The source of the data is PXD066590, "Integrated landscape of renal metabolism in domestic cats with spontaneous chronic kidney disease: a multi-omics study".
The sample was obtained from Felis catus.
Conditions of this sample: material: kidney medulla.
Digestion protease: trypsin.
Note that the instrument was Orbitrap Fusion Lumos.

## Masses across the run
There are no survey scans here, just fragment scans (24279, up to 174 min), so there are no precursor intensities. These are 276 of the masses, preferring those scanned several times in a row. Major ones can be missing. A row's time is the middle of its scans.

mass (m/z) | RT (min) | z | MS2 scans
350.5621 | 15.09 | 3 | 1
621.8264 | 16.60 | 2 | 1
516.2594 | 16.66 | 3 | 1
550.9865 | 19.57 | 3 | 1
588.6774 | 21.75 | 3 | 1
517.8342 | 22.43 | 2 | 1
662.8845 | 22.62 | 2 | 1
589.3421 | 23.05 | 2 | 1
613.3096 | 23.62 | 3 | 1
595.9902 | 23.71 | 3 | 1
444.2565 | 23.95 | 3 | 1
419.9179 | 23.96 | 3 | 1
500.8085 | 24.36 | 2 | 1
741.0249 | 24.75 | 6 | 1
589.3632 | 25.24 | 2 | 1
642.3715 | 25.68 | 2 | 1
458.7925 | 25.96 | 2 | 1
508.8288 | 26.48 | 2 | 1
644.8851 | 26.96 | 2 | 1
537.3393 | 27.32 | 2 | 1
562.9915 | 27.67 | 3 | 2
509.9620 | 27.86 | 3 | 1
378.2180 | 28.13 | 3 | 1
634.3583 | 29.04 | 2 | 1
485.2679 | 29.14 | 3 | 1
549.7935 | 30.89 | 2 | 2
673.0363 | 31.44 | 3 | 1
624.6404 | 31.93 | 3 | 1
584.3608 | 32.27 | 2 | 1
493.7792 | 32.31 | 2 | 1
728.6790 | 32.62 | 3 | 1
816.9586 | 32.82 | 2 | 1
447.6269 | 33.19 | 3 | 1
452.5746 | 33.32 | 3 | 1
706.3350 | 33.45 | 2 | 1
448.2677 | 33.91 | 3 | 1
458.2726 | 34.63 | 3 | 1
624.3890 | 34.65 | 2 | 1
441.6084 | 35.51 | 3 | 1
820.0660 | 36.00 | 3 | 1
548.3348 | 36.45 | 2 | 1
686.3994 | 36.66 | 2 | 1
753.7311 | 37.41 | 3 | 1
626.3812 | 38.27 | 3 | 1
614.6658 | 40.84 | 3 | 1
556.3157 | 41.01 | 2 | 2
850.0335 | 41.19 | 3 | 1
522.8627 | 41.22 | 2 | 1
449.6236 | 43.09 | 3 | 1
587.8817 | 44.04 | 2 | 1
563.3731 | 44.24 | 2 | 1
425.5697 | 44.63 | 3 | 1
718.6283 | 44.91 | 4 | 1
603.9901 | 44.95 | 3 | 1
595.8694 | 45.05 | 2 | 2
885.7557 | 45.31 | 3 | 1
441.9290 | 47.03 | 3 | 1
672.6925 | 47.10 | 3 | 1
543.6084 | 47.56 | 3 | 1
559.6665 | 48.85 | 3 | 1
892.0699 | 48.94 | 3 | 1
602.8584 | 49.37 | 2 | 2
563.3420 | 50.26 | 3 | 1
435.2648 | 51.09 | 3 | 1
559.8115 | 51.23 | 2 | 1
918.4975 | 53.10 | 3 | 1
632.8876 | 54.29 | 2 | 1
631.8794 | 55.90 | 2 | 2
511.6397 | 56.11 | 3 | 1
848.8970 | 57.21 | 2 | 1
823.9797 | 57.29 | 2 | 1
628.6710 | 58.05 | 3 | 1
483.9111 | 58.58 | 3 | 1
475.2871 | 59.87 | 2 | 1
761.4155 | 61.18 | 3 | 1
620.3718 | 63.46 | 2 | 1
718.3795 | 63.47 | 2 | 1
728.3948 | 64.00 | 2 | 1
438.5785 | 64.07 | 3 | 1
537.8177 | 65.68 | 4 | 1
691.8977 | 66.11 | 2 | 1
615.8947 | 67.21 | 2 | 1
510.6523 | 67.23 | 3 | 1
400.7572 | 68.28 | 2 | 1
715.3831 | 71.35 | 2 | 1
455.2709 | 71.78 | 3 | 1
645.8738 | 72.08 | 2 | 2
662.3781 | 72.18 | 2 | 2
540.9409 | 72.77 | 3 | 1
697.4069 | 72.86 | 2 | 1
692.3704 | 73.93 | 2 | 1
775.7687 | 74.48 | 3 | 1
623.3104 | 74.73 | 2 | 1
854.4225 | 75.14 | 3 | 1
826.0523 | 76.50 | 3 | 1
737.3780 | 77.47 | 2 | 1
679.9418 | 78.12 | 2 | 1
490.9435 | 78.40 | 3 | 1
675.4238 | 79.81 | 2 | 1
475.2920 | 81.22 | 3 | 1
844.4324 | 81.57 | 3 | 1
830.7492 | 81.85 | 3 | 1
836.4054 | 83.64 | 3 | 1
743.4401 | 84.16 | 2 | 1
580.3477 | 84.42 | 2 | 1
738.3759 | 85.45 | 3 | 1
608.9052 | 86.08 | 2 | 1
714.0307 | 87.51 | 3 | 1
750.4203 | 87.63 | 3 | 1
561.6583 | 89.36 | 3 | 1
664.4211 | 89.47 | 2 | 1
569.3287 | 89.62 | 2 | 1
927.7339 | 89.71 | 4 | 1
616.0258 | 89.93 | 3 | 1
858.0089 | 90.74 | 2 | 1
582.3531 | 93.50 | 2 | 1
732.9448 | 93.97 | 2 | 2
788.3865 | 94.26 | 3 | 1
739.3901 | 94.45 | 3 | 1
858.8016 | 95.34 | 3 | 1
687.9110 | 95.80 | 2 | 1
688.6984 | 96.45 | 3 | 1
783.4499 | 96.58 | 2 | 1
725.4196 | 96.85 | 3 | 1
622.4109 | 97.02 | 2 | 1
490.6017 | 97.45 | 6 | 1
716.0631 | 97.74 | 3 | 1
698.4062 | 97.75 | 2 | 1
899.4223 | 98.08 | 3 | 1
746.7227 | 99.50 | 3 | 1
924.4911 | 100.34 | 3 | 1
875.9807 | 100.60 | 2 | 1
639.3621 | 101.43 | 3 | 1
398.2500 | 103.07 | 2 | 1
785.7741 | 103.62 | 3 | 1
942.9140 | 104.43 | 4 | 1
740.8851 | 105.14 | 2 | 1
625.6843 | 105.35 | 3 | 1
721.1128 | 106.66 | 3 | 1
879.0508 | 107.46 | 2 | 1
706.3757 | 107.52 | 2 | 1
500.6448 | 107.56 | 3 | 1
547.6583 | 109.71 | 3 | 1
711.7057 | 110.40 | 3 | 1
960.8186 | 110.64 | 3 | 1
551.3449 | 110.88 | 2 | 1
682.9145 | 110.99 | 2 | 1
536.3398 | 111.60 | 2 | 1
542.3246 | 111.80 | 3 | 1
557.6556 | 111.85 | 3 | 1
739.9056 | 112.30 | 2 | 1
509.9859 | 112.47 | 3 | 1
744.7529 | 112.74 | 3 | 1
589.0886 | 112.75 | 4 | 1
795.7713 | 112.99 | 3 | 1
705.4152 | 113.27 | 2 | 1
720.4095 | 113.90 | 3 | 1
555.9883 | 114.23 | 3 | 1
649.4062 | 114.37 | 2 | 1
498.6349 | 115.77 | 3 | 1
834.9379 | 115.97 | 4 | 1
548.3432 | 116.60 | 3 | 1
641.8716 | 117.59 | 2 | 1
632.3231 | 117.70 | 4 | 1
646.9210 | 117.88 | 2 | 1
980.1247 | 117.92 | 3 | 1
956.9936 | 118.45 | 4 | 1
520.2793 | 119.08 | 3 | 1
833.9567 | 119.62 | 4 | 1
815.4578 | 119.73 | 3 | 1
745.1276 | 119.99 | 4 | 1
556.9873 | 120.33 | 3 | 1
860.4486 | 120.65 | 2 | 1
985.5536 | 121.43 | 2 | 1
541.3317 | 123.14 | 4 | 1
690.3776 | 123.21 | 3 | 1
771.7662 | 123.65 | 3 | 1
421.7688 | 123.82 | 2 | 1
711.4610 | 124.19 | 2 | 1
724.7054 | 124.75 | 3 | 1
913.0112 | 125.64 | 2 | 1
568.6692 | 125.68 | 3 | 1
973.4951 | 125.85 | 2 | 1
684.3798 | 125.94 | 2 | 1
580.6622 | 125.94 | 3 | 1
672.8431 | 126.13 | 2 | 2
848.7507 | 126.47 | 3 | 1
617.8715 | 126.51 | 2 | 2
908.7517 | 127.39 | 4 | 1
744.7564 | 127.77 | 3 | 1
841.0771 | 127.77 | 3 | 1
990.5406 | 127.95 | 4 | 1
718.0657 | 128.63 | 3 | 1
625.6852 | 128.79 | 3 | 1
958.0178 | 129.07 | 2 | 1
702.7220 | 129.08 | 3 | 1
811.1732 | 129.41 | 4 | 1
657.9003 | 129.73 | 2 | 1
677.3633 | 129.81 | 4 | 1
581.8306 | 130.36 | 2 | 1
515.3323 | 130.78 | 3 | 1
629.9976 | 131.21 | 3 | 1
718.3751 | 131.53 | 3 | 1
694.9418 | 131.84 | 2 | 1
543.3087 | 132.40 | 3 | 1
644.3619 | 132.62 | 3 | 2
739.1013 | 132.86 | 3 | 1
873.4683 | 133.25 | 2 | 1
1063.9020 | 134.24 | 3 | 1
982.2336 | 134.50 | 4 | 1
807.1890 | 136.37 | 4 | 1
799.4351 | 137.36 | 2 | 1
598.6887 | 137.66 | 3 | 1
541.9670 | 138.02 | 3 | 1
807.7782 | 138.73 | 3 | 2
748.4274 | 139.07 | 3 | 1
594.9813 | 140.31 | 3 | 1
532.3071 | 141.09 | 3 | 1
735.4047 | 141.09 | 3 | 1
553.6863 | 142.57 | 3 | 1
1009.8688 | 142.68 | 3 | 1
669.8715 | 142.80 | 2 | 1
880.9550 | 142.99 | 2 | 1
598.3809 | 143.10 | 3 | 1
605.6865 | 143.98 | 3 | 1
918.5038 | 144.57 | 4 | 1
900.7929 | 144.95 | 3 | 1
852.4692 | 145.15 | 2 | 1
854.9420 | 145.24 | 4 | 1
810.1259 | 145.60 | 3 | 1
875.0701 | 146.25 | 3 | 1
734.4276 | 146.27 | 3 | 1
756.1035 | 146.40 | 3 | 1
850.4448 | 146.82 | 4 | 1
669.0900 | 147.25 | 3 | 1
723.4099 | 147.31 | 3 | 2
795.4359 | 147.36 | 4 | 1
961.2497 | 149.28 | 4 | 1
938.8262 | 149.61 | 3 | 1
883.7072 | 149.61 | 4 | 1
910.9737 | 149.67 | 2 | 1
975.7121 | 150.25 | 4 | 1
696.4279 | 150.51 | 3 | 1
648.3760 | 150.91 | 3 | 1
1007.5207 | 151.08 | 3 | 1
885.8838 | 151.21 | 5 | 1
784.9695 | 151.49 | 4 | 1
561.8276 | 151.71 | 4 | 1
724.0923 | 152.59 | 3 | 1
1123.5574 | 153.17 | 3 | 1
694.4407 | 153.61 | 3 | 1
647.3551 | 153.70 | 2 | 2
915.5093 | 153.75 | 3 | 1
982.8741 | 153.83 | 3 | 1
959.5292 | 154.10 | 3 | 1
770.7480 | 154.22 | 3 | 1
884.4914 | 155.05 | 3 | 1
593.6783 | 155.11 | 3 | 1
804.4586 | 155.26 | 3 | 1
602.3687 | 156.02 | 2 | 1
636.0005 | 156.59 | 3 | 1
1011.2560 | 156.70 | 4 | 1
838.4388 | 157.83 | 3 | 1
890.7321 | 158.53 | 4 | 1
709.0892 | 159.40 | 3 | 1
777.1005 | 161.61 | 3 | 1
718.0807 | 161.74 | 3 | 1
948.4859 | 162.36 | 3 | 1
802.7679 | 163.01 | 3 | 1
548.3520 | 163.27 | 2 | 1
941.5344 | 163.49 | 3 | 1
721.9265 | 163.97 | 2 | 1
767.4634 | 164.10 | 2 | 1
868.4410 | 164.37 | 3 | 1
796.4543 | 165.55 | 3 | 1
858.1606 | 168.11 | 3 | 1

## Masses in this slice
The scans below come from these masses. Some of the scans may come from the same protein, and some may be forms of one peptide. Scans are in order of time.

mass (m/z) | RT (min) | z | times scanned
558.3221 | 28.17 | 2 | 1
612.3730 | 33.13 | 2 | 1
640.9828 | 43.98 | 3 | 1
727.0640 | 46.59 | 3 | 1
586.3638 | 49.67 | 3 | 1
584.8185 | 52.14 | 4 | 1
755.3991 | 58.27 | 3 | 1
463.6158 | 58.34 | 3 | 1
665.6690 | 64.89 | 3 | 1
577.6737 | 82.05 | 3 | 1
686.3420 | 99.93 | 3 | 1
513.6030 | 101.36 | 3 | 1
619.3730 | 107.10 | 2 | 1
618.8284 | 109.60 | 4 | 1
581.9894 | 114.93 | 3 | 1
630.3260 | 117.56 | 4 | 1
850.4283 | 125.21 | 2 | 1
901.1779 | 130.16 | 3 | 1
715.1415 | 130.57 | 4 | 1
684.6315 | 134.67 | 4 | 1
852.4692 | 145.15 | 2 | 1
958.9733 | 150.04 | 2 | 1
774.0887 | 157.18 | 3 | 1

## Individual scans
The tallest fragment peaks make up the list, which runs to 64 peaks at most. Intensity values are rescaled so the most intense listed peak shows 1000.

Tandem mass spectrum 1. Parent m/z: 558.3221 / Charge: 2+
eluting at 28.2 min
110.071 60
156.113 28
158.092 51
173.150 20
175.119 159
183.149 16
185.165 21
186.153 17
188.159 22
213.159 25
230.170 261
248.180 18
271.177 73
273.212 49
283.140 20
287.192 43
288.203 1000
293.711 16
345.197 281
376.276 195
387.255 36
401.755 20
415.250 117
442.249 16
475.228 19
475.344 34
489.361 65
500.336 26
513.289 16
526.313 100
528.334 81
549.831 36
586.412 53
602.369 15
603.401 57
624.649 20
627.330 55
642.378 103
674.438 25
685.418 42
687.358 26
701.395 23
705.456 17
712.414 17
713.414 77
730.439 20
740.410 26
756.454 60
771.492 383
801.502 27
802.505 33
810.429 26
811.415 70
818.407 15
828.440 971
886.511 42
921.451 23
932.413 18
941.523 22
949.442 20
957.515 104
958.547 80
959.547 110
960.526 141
Best candidate: unassigned

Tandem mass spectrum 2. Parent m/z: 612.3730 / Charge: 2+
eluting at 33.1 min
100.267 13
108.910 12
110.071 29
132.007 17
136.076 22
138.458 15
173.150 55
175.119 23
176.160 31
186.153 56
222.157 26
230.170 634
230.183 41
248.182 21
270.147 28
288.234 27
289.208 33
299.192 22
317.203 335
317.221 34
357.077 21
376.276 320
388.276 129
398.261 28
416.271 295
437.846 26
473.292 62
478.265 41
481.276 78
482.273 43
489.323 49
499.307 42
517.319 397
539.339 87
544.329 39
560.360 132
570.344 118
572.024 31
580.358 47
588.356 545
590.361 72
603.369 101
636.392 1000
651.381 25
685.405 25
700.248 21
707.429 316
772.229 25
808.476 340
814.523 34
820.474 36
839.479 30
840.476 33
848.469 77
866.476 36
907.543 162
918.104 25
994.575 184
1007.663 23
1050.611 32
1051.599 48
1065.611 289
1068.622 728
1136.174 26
Best candidate: [TMT6plex]-SVTAPYK[TMT6plex]
Assignment confidence: confident, 99%
Ion assignments: y3 at 636.392, intact tag at 230.170, b4 at 588.356, b3 at 517.319, y5 at 808.476, b1 at 317.203, y1 at 376.276, y4 at 707.429, b2 at 416.271, y6 at 907.543, a4 at 560.360, a2 at 388.276, b4-H2O at 570.344, prec-H2O^2+ at 603.369, y2 at 539.339, b6 at 848.469, a3 at 489.323, b3-H2O at 499.307, a6 at 820.474, a1 at 289.208, b2-H2O at 398.261, int(TAP) at 270.147, b5 at 685.405, imm(Y) at 136.076

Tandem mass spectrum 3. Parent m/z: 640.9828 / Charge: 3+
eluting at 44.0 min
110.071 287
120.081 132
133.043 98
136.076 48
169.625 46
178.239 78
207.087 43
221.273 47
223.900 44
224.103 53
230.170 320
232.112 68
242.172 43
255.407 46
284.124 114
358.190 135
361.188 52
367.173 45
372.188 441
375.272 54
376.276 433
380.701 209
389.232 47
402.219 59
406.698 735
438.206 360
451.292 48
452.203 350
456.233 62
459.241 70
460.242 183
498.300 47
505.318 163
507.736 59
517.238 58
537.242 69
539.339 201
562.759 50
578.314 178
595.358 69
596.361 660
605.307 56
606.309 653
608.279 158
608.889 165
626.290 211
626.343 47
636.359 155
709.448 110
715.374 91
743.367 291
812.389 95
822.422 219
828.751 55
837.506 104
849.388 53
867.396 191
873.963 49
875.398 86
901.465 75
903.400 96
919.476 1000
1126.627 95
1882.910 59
Best candidate: [TMT6plex]-GDGFHC[Carbamidomethyl]VPGEMEK[TMT6plex]
Assignment confidence: confident, 99%
Ion assignments: y6 at 919.476, b4 at 606.309, b5^2+ at 372.188, y1 at 376.276, b6^2+ at 452.203, intact tag at 230.170, b5 at 743.367, imm(H) at 110.071, y5 at 822.422, y6^2+ at 460.242, a4 at 578.314, y2 at 505.318, y3 at 636.359, imm(F) at 120.081, int(PGE) at 284.124, imm(C(cam)) at 133.043, b6 at 903.400, a5 at 715.374, a6 at 875.398, y6-H2O at 901.465, b3 at 459.241, b2 at 402.219

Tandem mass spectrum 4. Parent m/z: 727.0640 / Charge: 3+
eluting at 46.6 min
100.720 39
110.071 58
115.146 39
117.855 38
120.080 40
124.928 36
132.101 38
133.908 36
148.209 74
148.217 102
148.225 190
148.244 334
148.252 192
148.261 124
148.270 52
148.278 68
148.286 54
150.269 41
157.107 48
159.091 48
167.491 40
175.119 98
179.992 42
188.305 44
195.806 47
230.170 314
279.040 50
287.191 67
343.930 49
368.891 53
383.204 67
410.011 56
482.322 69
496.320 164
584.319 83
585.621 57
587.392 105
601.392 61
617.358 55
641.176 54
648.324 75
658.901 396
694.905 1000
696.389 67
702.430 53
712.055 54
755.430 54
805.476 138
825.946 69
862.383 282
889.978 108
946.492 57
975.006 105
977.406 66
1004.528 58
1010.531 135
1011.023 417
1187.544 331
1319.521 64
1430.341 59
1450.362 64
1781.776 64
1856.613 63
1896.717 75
Best candidate: [TMT6plex]-GVFTK[TMT6plex]PIDSSC[Carbamidomethyl]QPQR via the M+1 peak
Assignment confidence: confident, 99%
Ion assignments: b8^2+ at 658.901, y10 at 1187.544, intact tag at 230.170, y7 at 862.383, b5^2+ at 496.320, b12^2+ at 889.978, y1 at 175.119, b11^2+ at 825.946, y3-NH3 at 383.204, b1 at 287.191, y8 at 977.406, b7^2+ at 601.392, y14^2+ at 946.492, y1-H2O at 157.107, imm(F) at 120.080

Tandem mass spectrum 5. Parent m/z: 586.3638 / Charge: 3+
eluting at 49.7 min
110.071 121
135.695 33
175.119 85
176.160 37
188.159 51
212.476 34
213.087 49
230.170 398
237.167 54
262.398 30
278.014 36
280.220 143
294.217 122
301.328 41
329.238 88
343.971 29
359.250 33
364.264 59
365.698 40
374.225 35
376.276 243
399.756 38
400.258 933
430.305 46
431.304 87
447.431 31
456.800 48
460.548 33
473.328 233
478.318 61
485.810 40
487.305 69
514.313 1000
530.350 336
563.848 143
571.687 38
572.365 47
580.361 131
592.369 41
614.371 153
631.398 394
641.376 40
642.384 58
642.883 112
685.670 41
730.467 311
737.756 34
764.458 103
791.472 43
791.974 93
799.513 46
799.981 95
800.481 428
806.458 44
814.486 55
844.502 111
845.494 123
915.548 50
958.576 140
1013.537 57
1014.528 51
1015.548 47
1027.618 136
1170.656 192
Best candidate: [TMT6plex]-K[TMT6plex]PDIDVTGPK[TMT6plex]
Assignment confidence: confident, 99%
Ion assignments: b5^2+ at 514.313, b3^2+ at 400.258, intact tag at 230.170, y4 at 631.398, y3 at 530.350, y5 at 730.467, y1 at 376.276, y2 at 473.328, y9 at 1170.656, b7^2+ at 614.371, b6^2+ at 563.848, y7 at 958.576, b5 at 1027.618, prec-H2O^3+ at 580.361, y6 at 845.494, b1^2+ at 294.217, b8^2+ at 642.883, y2^2+ at 237.167, int(PD) at 213.087, b4^2+ at 456.800, b3 at 799.513, y1-NH3 at 359.250

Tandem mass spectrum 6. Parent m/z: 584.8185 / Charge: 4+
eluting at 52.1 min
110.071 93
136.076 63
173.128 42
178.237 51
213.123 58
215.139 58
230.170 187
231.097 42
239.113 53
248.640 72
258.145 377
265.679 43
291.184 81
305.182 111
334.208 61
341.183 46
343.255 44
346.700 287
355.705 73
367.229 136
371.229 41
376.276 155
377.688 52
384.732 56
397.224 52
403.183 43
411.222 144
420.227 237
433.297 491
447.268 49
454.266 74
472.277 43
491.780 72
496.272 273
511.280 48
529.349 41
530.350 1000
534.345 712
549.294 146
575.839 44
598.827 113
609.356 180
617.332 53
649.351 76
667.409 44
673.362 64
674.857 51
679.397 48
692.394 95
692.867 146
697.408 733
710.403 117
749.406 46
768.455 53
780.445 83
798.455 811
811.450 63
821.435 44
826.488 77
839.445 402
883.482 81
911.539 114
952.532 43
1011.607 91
Best candidate: [TMT6plex]-HELTEISTVDVDTHPGK[TMT6plex]
Assignment confidence: confident, 99%
Ion assignments: y3 at 530.350, y2 at 433.297, b5 at 839.445, b4-H2O^2+ at 346.700, b2 at 496.272, b5^2+ at 420.227, intact tag at 230.170, b3 at 609.356, y1 at 376.276, y8^2+ at 549.294, y11^2+ at 692.867, b5-H2O^2+ at 411.222, b1 at 367.229, b4 at 710.403, y9^2+ at 598.827, b3^2+ at 305.182, b4-H2O at 692.394, imm(H) at 110.071, y6 at 883.482, y10^2+ at 649.351, b4^2+ at 355.705, b2^2+ at 248.640, y7^2+ at 491.780, a5 at 811.450, y4^2+ at 334.208, int(LT) at 215.139, y5^2+ at 384.732, int(TH) at 239.113, y5 at 768.455, b7-H2O^2+ at 511.280, y12^2+ at 749.406, b5-H2O at 821.435, y4 at 667.409, int(STVD) at 403.183, b6 at 952.532, y3^2+ at 265.679, int(TE) at 231.097

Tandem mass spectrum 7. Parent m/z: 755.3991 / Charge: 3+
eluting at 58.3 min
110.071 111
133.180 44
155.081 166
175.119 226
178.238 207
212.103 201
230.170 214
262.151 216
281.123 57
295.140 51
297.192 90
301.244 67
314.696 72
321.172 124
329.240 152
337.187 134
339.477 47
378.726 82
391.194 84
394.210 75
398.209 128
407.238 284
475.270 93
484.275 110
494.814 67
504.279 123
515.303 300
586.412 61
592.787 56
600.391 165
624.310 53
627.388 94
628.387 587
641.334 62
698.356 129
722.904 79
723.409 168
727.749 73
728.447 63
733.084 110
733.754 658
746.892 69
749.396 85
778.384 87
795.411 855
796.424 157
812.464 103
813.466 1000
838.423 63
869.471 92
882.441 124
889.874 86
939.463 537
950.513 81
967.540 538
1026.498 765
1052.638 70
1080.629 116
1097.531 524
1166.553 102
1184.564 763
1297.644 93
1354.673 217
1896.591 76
Best candidate: [TMT6plex]-VEGLQGPGLSASGSPGHLESR
Assignment confidence: confident, 99%
Ion assignments: b6 at 813.466, y7 at 795.411, y10 at 1026.498, y12 at 1184.564, b4 at 628.387, b8 at 967.540, y9 at 939.463, y11 at 1097.531, b3 at 515.303, y1 at 175.119, y14 at 1354.673, y2 at 262.151, intact tag at 230.170, int(GPG) at 212.103, int(GP) at 155.081, a4 at 600.391, b1 at 329.240, y6 at 698.356, y7^2+ at 398.209, y5^2+ at 321.172, y8 at 882.441, y4 at 504.279, b9 at 1080.629, imm(H) at 110.071, y12-H2O at 1166.553, y13 at 1297.644, y7-NH3 at 778.384, prec-H2O^3+ at 749.396, y3 at 391.194, b8-NH3 at 950.513, a1 at 301.244, y5 at 641.334, y12^2+ at 592.787, y5-NH3 at 624.310

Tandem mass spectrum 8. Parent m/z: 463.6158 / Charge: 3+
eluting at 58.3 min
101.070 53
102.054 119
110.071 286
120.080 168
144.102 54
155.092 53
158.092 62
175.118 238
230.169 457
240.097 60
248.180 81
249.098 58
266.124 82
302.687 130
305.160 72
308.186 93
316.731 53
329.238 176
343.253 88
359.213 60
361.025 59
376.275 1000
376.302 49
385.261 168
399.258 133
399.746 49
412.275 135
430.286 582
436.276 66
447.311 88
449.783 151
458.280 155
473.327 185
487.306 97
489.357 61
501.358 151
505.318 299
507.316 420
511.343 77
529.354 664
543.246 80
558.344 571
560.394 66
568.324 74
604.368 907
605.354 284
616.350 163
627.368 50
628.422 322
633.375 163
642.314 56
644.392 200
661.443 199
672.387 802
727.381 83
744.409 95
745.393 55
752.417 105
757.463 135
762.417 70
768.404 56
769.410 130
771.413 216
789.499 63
Best candidate: [TMT6plex]-VTQNLPMK[TMT6plex]
Assignment confidence: confident, 99%
Ion assignments: y1 at 376.275, y3 at 604.368, b4 at 672.387, b2 at 430.286, b3 at 558.344, intact tag at 230.169, y2 at 507.316, a4 at 644.392, b1 at 329.238, b2-H2O at 412.275, y3^2+ at 302.687, imm(Q) at 101.070

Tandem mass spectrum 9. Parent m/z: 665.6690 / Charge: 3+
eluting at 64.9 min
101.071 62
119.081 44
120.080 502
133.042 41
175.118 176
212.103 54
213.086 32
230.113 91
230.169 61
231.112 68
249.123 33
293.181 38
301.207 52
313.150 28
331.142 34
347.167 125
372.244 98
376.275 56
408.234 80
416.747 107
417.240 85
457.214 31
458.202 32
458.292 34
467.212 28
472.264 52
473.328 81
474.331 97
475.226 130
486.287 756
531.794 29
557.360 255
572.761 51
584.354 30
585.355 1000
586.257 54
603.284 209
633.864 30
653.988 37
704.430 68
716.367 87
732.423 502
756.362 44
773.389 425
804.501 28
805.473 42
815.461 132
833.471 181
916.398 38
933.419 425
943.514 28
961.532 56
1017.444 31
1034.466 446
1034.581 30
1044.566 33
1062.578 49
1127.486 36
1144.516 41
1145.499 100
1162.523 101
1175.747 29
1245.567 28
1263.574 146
Best candidate: [TMT6plex]-AANVFTQTC[Carbamidomethyl]GLQQGDR
Assignment confidence: confident, 99%
Ion assignments: b4 at 585.355, b3 at 486.287, imm(F) at 120.080, b5 at 732.423, y9 at 1034.466, y7 at 773.389, y8 at 933.419, a4 at 557.360, y5 at 603.284, b6 at 833.471, y1 at 175.118, y11 at 1263.574, b6-H2O at 815.461, y4 at 475.226, y3 at 347.167, y10 at 1162.523, y10-NH3 at 1145.499, b2 at 372.244, int(TQ) at 230.113, y6 at 716.367, a5 at 704.430, int(FT-H2O) at 231.112, imm(Q) at 101.071, intact tag at 230.169, b7 at 961.532, y5-NH3 at 586.257, int(TQ-H2O) at 212.103, b1 at 301.207, y10-H2O^2+ at 572.761, b8 at 1062.578, y7-NH3 at 756.362, a6 at 805.473, imm(C(cam)) at 133.042, y10-H2O at 1144.516, y8-NH3 at 916.398, int(C[Carbamidomethyl]GL) at 331.142, a3 at 458.292, b8-H2O at 1044.566, int(FT) at 249.123, y4-NH3 at 458.202, y4-H2O at 457.214, y9-NH3 at 1017.444, a8 at 1034.581, y11-H2O at 1245.567, b7-H2O at 943.514, y8^2+ at 467.212

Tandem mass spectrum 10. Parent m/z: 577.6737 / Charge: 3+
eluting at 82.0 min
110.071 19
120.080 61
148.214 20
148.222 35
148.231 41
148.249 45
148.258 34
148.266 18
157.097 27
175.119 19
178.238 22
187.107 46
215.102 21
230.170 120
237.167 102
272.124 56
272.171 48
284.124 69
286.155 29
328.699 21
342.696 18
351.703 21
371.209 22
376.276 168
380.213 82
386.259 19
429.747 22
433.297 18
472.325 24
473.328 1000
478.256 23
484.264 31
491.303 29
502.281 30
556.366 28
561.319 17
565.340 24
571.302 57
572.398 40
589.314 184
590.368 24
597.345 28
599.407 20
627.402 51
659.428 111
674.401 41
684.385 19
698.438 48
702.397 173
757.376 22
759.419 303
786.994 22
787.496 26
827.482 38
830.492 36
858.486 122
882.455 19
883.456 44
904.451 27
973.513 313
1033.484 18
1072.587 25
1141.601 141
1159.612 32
Best candidate: [TMT6plex]-SQGSIGVDVSVPK[TMT6plex]
Assignment confidence: confident, 99%
Ion assignments: y2 at 473.328, b8 at 973.513, b6 at 759.419, b4 at 589.314, b5 at 702.397, y1 at 376.276, b10-H2O at 1141.601, b7 at 858.486, intact tag at 230.170, y4 at 659.428, y2^2+ at 237.167, b4-H2O at 571.302, int(GVD) at 272.124, int(VS) at 187.107, a5 at 674.401, y3 at 572.398, a7 at 830.492, b10 at 1159.612, b3 at 502.281, int(GV) at 157.097, b9 at 1072.587, int(VD) at 215.102, b5-H2O at 684.385, a4 at 561.319

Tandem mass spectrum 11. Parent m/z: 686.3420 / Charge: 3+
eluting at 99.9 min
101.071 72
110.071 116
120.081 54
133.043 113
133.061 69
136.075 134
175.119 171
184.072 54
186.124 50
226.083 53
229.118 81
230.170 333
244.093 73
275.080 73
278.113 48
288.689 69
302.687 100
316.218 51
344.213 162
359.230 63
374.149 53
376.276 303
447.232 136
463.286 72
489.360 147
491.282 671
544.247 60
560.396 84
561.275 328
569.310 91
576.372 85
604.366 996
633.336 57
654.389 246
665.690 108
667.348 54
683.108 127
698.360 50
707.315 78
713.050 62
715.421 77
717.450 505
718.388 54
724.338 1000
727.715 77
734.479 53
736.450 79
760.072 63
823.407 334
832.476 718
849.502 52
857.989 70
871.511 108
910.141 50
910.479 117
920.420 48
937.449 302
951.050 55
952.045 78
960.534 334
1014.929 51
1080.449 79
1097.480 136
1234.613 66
Best candidate: [TMT6plex]-NFILDQC[Carbamidomethyl]NVYNSGQR
Assignment confidence: confident, 99%
Ion assignments: y6 at 724.338, b3 at 604.366, b5 at 832.476, b2 at 491.282, b4 at 717.450, b6 at 960.534, y7 at 823.407, intact tag at 230.170, y5 at 561.275, y8 at 937.449, y1 at 175.119, b1 at 344.213, y4 at 447.232, y9 at 1097.480, imm(Y) at 136.075, imm(C(cam)) at 133.043, a3 at 576.372, int(LD) at 229.118, y9-NH3 at 1080.449, y6-NH3 at 707.315, int(C[Carbamidomethyl]N) at 275.080, int(DQ) at 244.093, a2 at 463.286, imm(Q) at 101.071, b8 at 1234.613, y5-NH3 at 544.247, imm(F) at 120.081, int(C[Carbamidomethyl]NV) at 374.149, a1 at 316.218, int(YN) at 278.113, y8-NH3 at 920.420

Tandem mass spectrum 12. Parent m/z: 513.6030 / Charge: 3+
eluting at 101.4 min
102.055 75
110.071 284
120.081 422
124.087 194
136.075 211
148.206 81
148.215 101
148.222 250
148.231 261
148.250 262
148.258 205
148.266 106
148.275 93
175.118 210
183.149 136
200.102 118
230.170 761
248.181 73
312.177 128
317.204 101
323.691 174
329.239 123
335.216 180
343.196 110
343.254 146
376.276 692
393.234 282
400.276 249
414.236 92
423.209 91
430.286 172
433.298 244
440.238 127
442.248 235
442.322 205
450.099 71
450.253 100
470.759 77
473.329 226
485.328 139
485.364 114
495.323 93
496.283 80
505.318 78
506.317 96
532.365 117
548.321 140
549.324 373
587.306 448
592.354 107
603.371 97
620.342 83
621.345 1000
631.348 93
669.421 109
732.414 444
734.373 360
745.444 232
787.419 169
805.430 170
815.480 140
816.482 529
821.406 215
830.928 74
Best candidate: [TMT6plex]-YLDPSFFQHR
Assignment confidence: confident, 99%
Ion assignments: b3 at 621.345, intact tag at 230.170, y4 at 587.306, imm(F) at 120.081, y5 at 734.373, imm(H) at 110.071, b1 at 393.234, y6 at 821.406, imm(Y) at 136.075, y1 at 175.118, b5 at 805.430, b5-H2O at 787.419, y2 at 312.177, y3 at 440.238, b2 at 506.317, y3-NH3 at 423.209

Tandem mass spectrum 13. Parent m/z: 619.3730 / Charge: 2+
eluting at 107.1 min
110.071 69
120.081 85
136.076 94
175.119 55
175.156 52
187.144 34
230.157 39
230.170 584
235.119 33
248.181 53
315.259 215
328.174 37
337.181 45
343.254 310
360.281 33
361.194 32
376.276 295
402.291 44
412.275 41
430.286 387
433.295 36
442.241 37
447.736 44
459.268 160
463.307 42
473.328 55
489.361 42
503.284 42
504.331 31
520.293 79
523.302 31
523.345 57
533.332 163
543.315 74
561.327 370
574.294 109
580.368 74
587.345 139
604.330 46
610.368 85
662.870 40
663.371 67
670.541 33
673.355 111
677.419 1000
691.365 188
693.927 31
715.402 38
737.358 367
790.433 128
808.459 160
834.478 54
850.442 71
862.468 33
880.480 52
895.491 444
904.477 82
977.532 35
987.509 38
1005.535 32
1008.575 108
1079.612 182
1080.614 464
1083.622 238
Best candidate: [TMT6plex]-ISMPGFK[TMT6plex]
Assignment confidence: confident, 99%
Ion assignments: y4 at 677.419, intact tag at 230.170, y6 at 895.491, b2 at 430.286, b3 at 561.327, b1 at 343.254, y1 at 376.276, a1 at 315.259, a3 at 533.332, y5 at 808.459, imm(F) at 120.081, prec-H2O^2+ at 610.368, b3-H2O at 543.315, y3 at 580.368, y2 at 523.345, a6 at 834.478, a2 at 402.291, b2-H2O at 412.275, b5 at 715.402, b6 at 862.468

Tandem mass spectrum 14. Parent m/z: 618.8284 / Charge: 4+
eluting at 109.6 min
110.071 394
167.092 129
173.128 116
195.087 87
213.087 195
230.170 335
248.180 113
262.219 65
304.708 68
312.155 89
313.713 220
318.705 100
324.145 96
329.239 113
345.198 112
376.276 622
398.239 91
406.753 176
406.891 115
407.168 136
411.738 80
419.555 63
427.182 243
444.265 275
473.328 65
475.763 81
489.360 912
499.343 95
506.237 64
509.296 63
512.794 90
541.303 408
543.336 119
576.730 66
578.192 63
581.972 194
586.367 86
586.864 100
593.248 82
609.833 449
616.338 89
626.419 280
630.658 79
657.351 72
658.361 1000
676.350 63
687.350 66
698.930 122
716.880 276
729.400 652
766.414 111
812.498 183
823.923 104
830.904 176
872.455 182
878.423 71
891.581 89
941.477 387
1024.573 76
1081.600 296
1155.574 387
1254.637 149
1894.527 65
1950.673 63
Best candidate: [TMT6plex]-VDVDAPDVDVHGPDWHLK[TMT6plex]
Assignment confidence: confident, 99%
Ion assignments: b4 at 658.361, y2 at 489.360, b5 at 729.400, y1 at 376.276, y8^2+ at 609.833, y7^2+ at 541.303, imm(H) at 110.071, b9 at 1155.574, b7 at 941.477, intact tag at 230.170, y7 at 1081.600, y3 at 626.419, y10^2+ at 716.880, b2 at 444.265, int(PDVD) at 427.182, y3^2+ at 313.713, int(PD) at 213.087, y13^3+ at 581.972, y4 at 812.498, y13^2+ at 872.455, y4^2+ at 406.753, b14^2+ at 830.904, b10 at 1254.637, int(HGPD) at 407.168, int(HG-CO) at 167.092, b3 at 543.336, y8^3+ at 406.891, b1 at 329.239, y11^2+ at 766.414, y12^2+ at 823.923, int(WH) at 324.145, y4-NH3^2+ at 398.239, y6^2+ at 512.794, int(PDV) at 312.155, int(HG) at 195.087, y6 at 1024.573, b11-H2O^2+ at 687.350

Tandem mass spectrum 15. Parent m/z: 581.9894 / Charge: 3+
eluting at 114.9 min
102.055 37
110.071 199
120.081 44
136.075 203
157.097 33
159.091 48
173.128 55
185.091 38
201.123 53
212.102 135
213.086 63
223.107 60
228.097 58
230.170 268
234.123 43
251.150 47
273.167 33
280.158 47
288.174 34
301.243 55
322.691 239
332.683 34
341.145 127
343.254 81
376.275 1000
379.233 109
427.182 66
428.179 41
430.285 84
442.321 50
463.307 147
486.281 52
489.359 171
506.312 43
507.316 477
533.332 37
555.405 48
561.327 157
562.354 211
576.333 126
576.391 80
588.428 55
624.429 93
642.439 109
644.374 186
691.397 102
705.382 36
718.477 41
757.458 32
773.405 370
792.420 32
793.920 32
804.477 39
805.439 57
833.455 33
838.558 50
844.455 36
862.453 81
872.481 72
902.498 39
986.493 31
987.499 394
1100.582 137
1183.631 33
Best candidate: [TMT6plex]-ISMPDVDLHMK[TMT6plex]
Assignment confidence: confident, 99%
Ion assignments: y1 at 376.275, y2 at 507.316, b7 at 987.499, b5 at 773.405, intact tag at 230.170, y3^2+ at 322.691, imm(H) at 110.071, y3 at 644.374, b3 at 561.327, b8 at 1100.582, y4^2+ at 379.233, b2 at 430.285, b1 at 343.254, b6 at 872.481, int(PDVD) at 427.182, int(PD) at 213.086, y6^2+ at 486.281, int(LH) at 251.150, int(PD-CO) at 185.091, a3 at 533.332, y8 at 1183.631, y4 at 757.458

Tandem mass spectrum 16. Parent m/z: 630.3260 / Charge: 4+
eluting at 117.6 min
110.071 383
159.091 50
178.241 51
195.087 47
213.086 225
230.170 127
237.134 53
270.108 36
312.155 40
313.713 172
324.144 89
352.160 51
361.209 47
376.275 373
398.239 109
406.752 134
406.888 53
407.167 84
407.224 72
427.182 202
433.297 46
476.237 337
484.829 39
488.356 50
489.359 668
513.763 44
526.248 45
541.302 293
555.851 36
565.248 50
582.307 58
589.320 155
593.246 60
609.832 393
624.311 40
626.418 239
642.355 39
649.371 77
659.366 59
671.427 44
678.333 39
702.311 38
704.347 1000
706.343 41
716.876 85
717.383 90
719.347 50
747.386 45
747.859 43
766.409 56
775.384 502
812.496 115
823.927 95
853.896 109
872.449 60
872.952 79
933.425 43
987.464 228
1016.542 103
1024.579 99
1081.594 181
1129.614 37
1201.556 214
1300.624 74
Best candidate: [TMT6plex]-MDIDAPDVDVHGPDWHLK[TMT6plex]
Assignment confidence: confident, 99%
Ion assignments: b4 at 704.347, y2 at 489.359, b5 at 775.384, y8^2+ at 609.832, imm(H) at 110.071, y1 at 376.275, b2 at 476.237, y7^2+ at 541.302, y3 at 626.418, b7 at 987.464, int(PD) at 213.086, b9 at 1201.556, int(PDVD) at 427.182, y7 at 1081.594, y3^2+ at 313.713, b3 at 589.320, y4^2+ at 406.752, intact tag at 230.170, y4 at 812.496, y4-NH3^2+ at 398.239, b14^2+ at 853.896, y6 at 1024.579, y12^2+ at 823.927, y10^2+ iso1 at 717.383, int(WH) at 324.144, y10^2+ at 716.876, int(HGPD) at 407.167, b10 at 1300.624, y8^3+ iso1 at 407.224, y9^2+ at 659.366, y11^2+ at 766.409, y8^3+ at 406.888, int(VH) at 237.134, int(DVH) at 352.160, b11^2+ at 719.347, imm(W) at 159.091, int(HG) at 195.087, b1 at 361.209, a5 at 747.386, int(PDVDV) at 526.248, b12^2+ at 747.859, int(PDV) at 312.155, int(GPD) at 270.108

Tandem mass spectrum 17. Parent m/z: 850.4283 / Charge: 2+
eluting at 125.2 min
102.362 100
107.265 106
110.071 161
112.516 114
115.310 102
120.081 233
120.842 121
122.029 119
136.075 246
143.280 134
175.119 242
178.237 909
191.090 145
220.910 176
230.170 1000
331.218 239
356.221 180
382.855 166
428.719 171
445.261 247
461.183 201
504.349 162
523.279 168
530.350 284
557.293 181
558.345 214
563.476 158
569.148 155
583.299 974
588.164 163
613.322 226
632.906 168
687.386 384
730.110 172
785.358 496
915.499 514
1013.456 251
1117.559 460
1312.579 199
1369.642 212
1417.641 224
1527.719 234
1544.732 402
Best candidate: [TMT6plex]-TGGLEIDSDFGGFR
Assignment confidence: confident, 99%
Ion assignments: intact tag at 230.170, y5 at 583.299, b7 at 915.499, y7 at 785.358, b9 at 1117.559, b5 at 687.386, a4 at 530.350, b3 at 445.261, y1 at 175.119, b1 at 331.218, imm(F) at 120.081, b4 at 558.345, y13 at 1369.642

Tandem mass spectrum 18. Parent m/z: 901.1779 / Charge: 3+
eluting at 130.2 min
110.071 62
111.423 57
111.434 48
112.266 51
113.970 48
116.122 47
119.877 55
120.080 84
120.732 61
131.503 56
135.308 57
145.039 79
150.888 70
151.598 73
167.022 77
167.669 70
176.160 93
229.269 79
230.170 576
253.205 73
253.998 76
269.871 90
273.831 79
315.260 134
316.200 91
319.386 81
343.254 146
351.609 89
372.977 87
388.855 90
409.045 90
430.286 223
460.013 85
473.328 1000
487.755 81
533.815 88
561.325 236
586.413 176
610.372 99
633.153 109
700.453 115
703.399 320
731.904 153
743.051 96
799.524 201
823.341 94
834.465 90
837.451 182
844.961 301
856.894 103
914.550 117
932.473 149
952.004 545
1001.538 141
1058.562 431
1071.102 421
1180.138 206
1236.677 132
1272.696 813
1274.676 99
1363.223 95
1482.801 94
Relative to scan 13, the neutral mass is about 1463.78 Da heavier. Recurring here: that scan's b1, b2 and b3.
Best candidate: [TMT6plex]-ISMPGFK[TMT6plex]GEGPEVDVNLPK[TMT6plex]
Assignment confidence: confident, 99%
Ion assignments: y2 at 473.328, intact tag at 230.170, b14^2+ at 952.004, b16^2+ at 1058.562, y16^2+ at 1071.102, b9^2+ at 703.399, b12^2+ at 844.961, b3 at 561.325, b2 at 430.286, y18^2+ at 1180.138, y5 at 799.524, y3 at 586.413, b10^2+ at 731.904, b1 at 343.254, b15^2+ at 1001.538, a1 at 315.260, y6 at 914.550, y4 at 700.453, b7^2+ at 610.372, y12 at 1482.801, imm(F) at 120.080

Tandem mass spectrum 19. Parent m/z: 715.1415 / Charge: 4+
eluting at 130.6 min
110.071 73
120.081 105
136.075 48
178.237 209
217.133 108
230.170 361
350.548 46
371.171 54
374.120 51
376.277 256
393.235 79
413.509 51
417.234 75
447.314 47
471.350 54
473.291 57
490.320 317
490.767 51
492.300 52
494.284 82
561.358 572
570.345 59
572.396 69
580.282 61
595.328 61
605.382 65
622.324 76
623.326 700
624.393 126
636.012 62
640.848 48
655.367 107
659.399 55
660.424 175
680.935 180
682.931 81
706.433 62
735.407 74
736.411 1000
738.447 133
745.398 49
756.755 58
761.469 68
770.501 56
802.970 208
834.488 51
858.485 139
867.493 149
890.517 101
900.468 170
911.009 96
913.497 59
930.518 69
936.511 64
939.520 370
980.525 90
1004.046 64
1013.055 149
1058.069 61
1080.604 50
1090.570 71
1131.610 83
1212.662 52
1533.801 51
Best candidate: [TMT6plex]-YTELPFGSEEDLK[TMT6plex]ETVANK[TMT6plex]
Assignment confidence: confident, 99%
Ion assignments: b4 at 736.411, b3 at 623.326, y3 at 561.358, y13^2+ at 939.520, intact tag at 230.170, y2 at 490.320, y1 at 376.277, y10^2+ at 802.970, y8^2+ at 680.935, y4 at 660.424, y11^2+ at 867.493, y14^2+ at 1013.055, y11-H2O^2+ at 858.485, y9^2+ at 738.447, y7^2+ at 624.393, imm(F) at 120.081, y6 at 890.517, y12^2+ at 911.009, b6 at 980.525, b2 at 494.284, b1 at 393.235, b15-H2O^2+ at 1090.570, y13-H2O^2+ at 930.518, y5 at 761.469, y14-H2O^2+ at 1004.046, a3 at 595.328, y2-NH3 at 473.291, int(LK[TMT6plex]) at 471.350, int(EED) at 374.120, imm(Y) at 136.075

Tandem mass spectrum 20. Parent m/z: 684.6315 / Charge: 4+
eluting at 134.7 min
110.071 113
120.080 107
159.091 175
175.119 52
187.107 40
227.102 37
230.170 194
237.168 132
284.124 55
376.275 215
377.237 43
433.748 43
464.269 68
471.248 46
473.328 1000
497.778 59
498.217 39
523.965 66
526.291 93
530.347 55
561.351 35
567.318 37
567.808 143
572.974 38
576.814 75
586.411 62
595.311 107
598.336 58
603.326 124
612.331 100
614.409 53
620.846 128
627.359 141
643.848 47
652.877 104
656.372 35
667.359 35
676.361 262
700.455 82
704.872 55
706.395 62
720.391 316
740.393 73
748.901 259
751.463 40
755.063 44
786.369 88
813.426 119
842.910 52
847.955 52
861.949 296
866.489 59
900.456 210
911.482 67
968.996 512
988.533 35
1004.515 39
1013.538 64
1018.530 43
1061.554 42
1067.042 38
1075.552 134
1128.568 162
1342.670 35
Best candidate: [TMT6plex]-FSMPGFK[TMT6plex]GEGPEVDVNLPK[TMT6plex]
Assignment confidence: confident, 99%
Ion assignments: y2 at 473.328, b14^2+ at 968.996, b9^2+ at 720.391, b12^2+ at 861.949, b10^2+ at 748.901, y1 at 376.275, intact tag at 230.170, b7^2+ at 627.359, b16^2+ at 1075.552, y2^2+ at 237.168, imm(F) at 120.080, b3 at 595.311, y4 at 700.455, b10-NH3^2+ at 740.393, b2 at 464.269, b13^2+ at 911.482, y3 at 586.411, y11-NH3^2+ at 704.872, int(EGP) at 284.124, b1 at 377.237, b15^2+ at 1018.530, b16-NH3^2+ at 1067.042, a3 at 567.318, int(PE) at 227.102

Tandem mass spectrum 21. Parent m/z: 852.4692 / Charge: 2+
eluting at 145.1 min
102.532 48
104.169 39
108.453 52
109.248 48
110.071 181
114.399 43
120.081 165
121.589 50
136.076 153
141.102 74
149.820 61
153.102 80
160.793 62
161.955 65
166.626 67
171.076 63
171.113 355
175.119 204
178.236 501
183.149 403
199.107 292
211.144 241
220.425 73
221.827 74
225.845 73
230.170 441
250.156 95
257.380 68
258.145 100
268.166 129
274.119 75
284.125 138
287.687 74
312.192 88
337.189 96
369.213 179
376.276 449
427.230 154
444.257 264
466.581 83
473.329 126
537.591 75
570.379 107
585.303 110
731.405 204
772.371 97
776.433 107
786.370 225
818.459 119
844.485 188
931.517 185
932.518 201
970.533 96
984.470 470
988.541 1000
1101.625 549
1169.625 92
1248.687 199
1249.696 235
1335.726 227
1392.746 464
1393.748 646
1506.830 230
Best candidate: TPIGSFLGSLSSLPATR
Assignment confidence: confident, 99%
Ion assignments: y10 at 988.541, y14 iso1 at 1393.748, y11 at 1101.625, y14 at 1392.746, int(PI-CO) at 183.149, a2 at 171.113, b2 at 199.107, y4 at 444.257, int(PI) at 211.144, y12 iso1 at 1249.696, y13 at 1335.726, y1 at 175.119, y7 at 731.405, y9 iso1 at 932.518, y12 at 1248.687, y8 at 844.485, y9 at 931.517, b4 at 369.213, imm(F) at 120.081, y4-NH3 at 427.230, int(PIG) at 268.166, b6-H2O at 585.303, int(IGS) at 258.145, y10-H2O at 970.533, b3 at 312.192

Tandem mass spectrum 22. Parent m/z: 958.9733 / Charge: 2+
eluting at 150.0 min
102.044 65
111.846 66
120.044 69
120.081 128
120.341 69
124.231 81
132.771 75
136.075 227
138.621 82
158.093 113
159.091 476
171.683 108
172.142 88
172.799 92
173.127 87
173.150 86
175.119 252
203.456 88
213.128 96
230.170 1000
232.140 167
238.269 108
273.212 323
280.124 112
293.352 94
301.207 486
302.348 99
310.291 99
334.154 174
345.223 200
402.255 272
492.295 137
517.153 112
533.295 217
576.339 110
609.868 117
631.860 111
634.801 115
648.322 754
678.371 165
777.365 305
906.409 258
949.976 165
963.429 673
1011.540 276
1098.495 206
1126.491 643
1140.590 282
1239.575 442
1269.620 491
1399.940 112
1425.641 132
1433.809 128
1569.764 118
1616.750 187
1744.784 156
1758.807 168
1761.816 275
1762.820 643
Best candidate: [TMT6plex]-ATMDEEGYIWFLGR
Assignment confidence: confident, 99%
Ion assignments: intact tag at 230.170, b4 at 648.322, b7 at 963.429, b8 at 1126.491, y10 at 1269.620, b1 at 301.207, imm(W) at 159.091, b9 at 1239.575, a1 at 273.212, b5 at 777.365, y9 at 1140.590, y8 at 1011.540, b2 at 402.255, b6 at 906.409, y1 at 175.119, imm(Y) at 136.075, b3 at 533.295, a8 at 1098.495, y3 at 345.223, y13 at 1616.750, int(WF) at 334.154, y2 at 232.140, prec-H2O^2+ at 949.976, y5 at 678.371, y4 at 492.295, imm(F) at 120.081, y1-NH3 at 158.093

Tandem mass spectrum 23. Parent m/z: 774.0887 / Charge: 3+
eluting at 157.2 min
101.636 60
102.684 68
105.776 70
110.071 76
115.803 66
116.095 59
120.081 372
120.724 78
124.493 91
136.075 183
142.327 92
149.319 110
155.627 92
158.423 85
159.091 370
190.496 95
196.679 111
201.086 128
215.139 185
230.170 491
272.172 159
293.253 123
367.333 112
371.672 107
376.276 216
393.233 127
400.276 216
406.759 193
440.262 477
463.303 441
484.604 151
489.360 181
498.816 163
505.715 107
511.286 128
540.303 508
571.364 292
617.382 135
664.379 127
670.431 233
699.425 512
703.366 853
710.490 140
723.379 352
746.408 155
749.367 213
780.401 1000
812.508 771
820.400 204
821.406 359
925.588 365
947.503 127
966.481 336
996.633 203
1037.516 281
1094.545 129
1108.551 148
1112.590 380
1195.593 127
Best candidate: [TMT6plex]-LLDQLLAESAAWGPGEPAPR
Assignment confidence: confident, 99%
Ion assignments: y8 at 780.401, b5 at 812.508, b4 at 699.425, intact tag at 230.170, y4 at 440.262, imm(W) at 159.091, b6 at 925.588, y7 at 723.379, y9 at 966.481, b3 at 571.364, y10 at 1037.516, b7 at 996.633, y2 at 272.172, y11 at 1108.551, y12 at 1195.593

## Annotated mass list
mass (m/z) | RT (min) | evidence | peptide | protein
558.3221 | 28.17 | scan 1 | unassigned | -
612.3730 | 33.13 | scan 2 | [TMT6plex]-SVTAPYK[TMT6plex] | ACSM1
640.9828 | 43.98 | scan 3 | [TMT6plex]-GDGFHC[Carbamidomethyl]VPGEMEK[TMT6plex] | NID1
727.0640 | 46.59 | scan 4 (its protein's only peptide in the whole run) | [TMT6plex]-GVFTK[TMT6plex]PIDSSC[Carbamidomethyl]QPQR via the M+1 peak | ZNF185 (rests on one peptide)
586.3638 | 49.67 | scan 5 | [TMT6plex]-K[TMT6plex]PDIDVTGPK[TMT6plex] | AHNAK
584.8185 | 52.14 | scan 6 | [TMT6plex]-HELTEISTVDVDTHPGK[TMT6plex] | AHNAK
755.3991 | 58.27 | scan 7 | [TMT6plex]-VEGLQGPGLSASGSPGHLESR | AHNAK
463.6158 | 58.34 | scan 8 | [TMT6plex]-VTQNLPMK[TMT6plex] | HNRNPUL2
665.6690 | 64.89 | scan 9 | [TMT6plex]-AANVFTQTC[Carbamidomethyl]GLQQGDR | ACSM1
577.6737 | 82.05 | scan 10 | [TMT6plex]-SQGSIGVDVSVPK[TMT6plex] | AHNAK
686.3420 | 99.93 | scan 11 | [TMT6plex]-NFILDQC[Carbamidomethyl]NVYNSGQR | HNRNPUL2
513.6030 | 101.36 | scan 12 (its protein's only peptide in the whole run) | [TMT6plex]-YLDPSFFQHR | TM9SF3 (rests on one peptide)
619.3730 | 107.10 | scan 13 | [TMT6plex]-ISMPGFK[TMT6plex] | AHNAK
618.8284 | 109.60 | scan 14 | [TMT6plex]-VDVDAPDVDVHGPDWHLK[TMT6plex] | AHNAK
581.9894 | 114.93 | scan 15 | [TMT6plex]-ISMPDVDLHMK[TMT6plex] | AHNAK
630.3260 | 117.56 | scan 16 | [TMT6plex]-MDIDAPDVDVHGPDWHLK[TMT6plex] | AHNAK
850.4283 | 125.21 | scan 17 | [TMT6plex]-TGGLEIDSDFGGFR | AIFM1
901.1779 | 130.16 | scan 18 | [TMT6plex]-ISMPGFK[TMT6plex]GEGPEVDVNLPK[TMT6plex] | AHNAK
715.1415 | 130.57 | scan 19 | [TMT6plex]-YTELPFGSEEDLK[TMT6plex]ETVANK[TMT6plex] | CTSS
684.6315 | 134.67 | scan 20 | [TMT6plex]-FSMPGFK[TMT6plex]GEGPEVDVNLPK[TMT6plex] | AHNAK
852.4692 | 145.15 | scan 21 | TPIGSFLGSLSSLPATR | ACAT1
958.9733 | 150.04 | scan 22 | [TMT6plex]-ATMDEEGYIWFLGR | ACSM1
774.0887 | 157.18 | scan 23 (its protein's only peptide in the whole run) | [TMT6plex]-LLDQLLAESAAWGPGEPAPR | CYS1 (rests on one peptide)

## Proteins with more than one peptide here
- Scans 2, 9 and 22: 3 peptides of medium-chain acyl-CoA ligase (ACSM1, A0ABI7Z394). These scans cover residues 98-113, 454-467 and 539-545 of its 577 residues.
- Scans 5, 6, 7, 10, 13, 14, 15, 16, 18 and 20: 10 peptides of PDZ domain-containing protein (AHNAK, A0ABI8ARC1). These scans cover residues 188-204, 397-409, 729-746, 944-954, 1388-1406, 1516-1534, 1692-1709, 3362-3371 and 5494-5514 of its 5751 residues.
- Scans 8 and 11: 2 peptides of Uncharacterized protein (HNRNPUL2, A0ABI7YLJ9). These scans cover residues 299-306 and 533-547 of its 747 residues.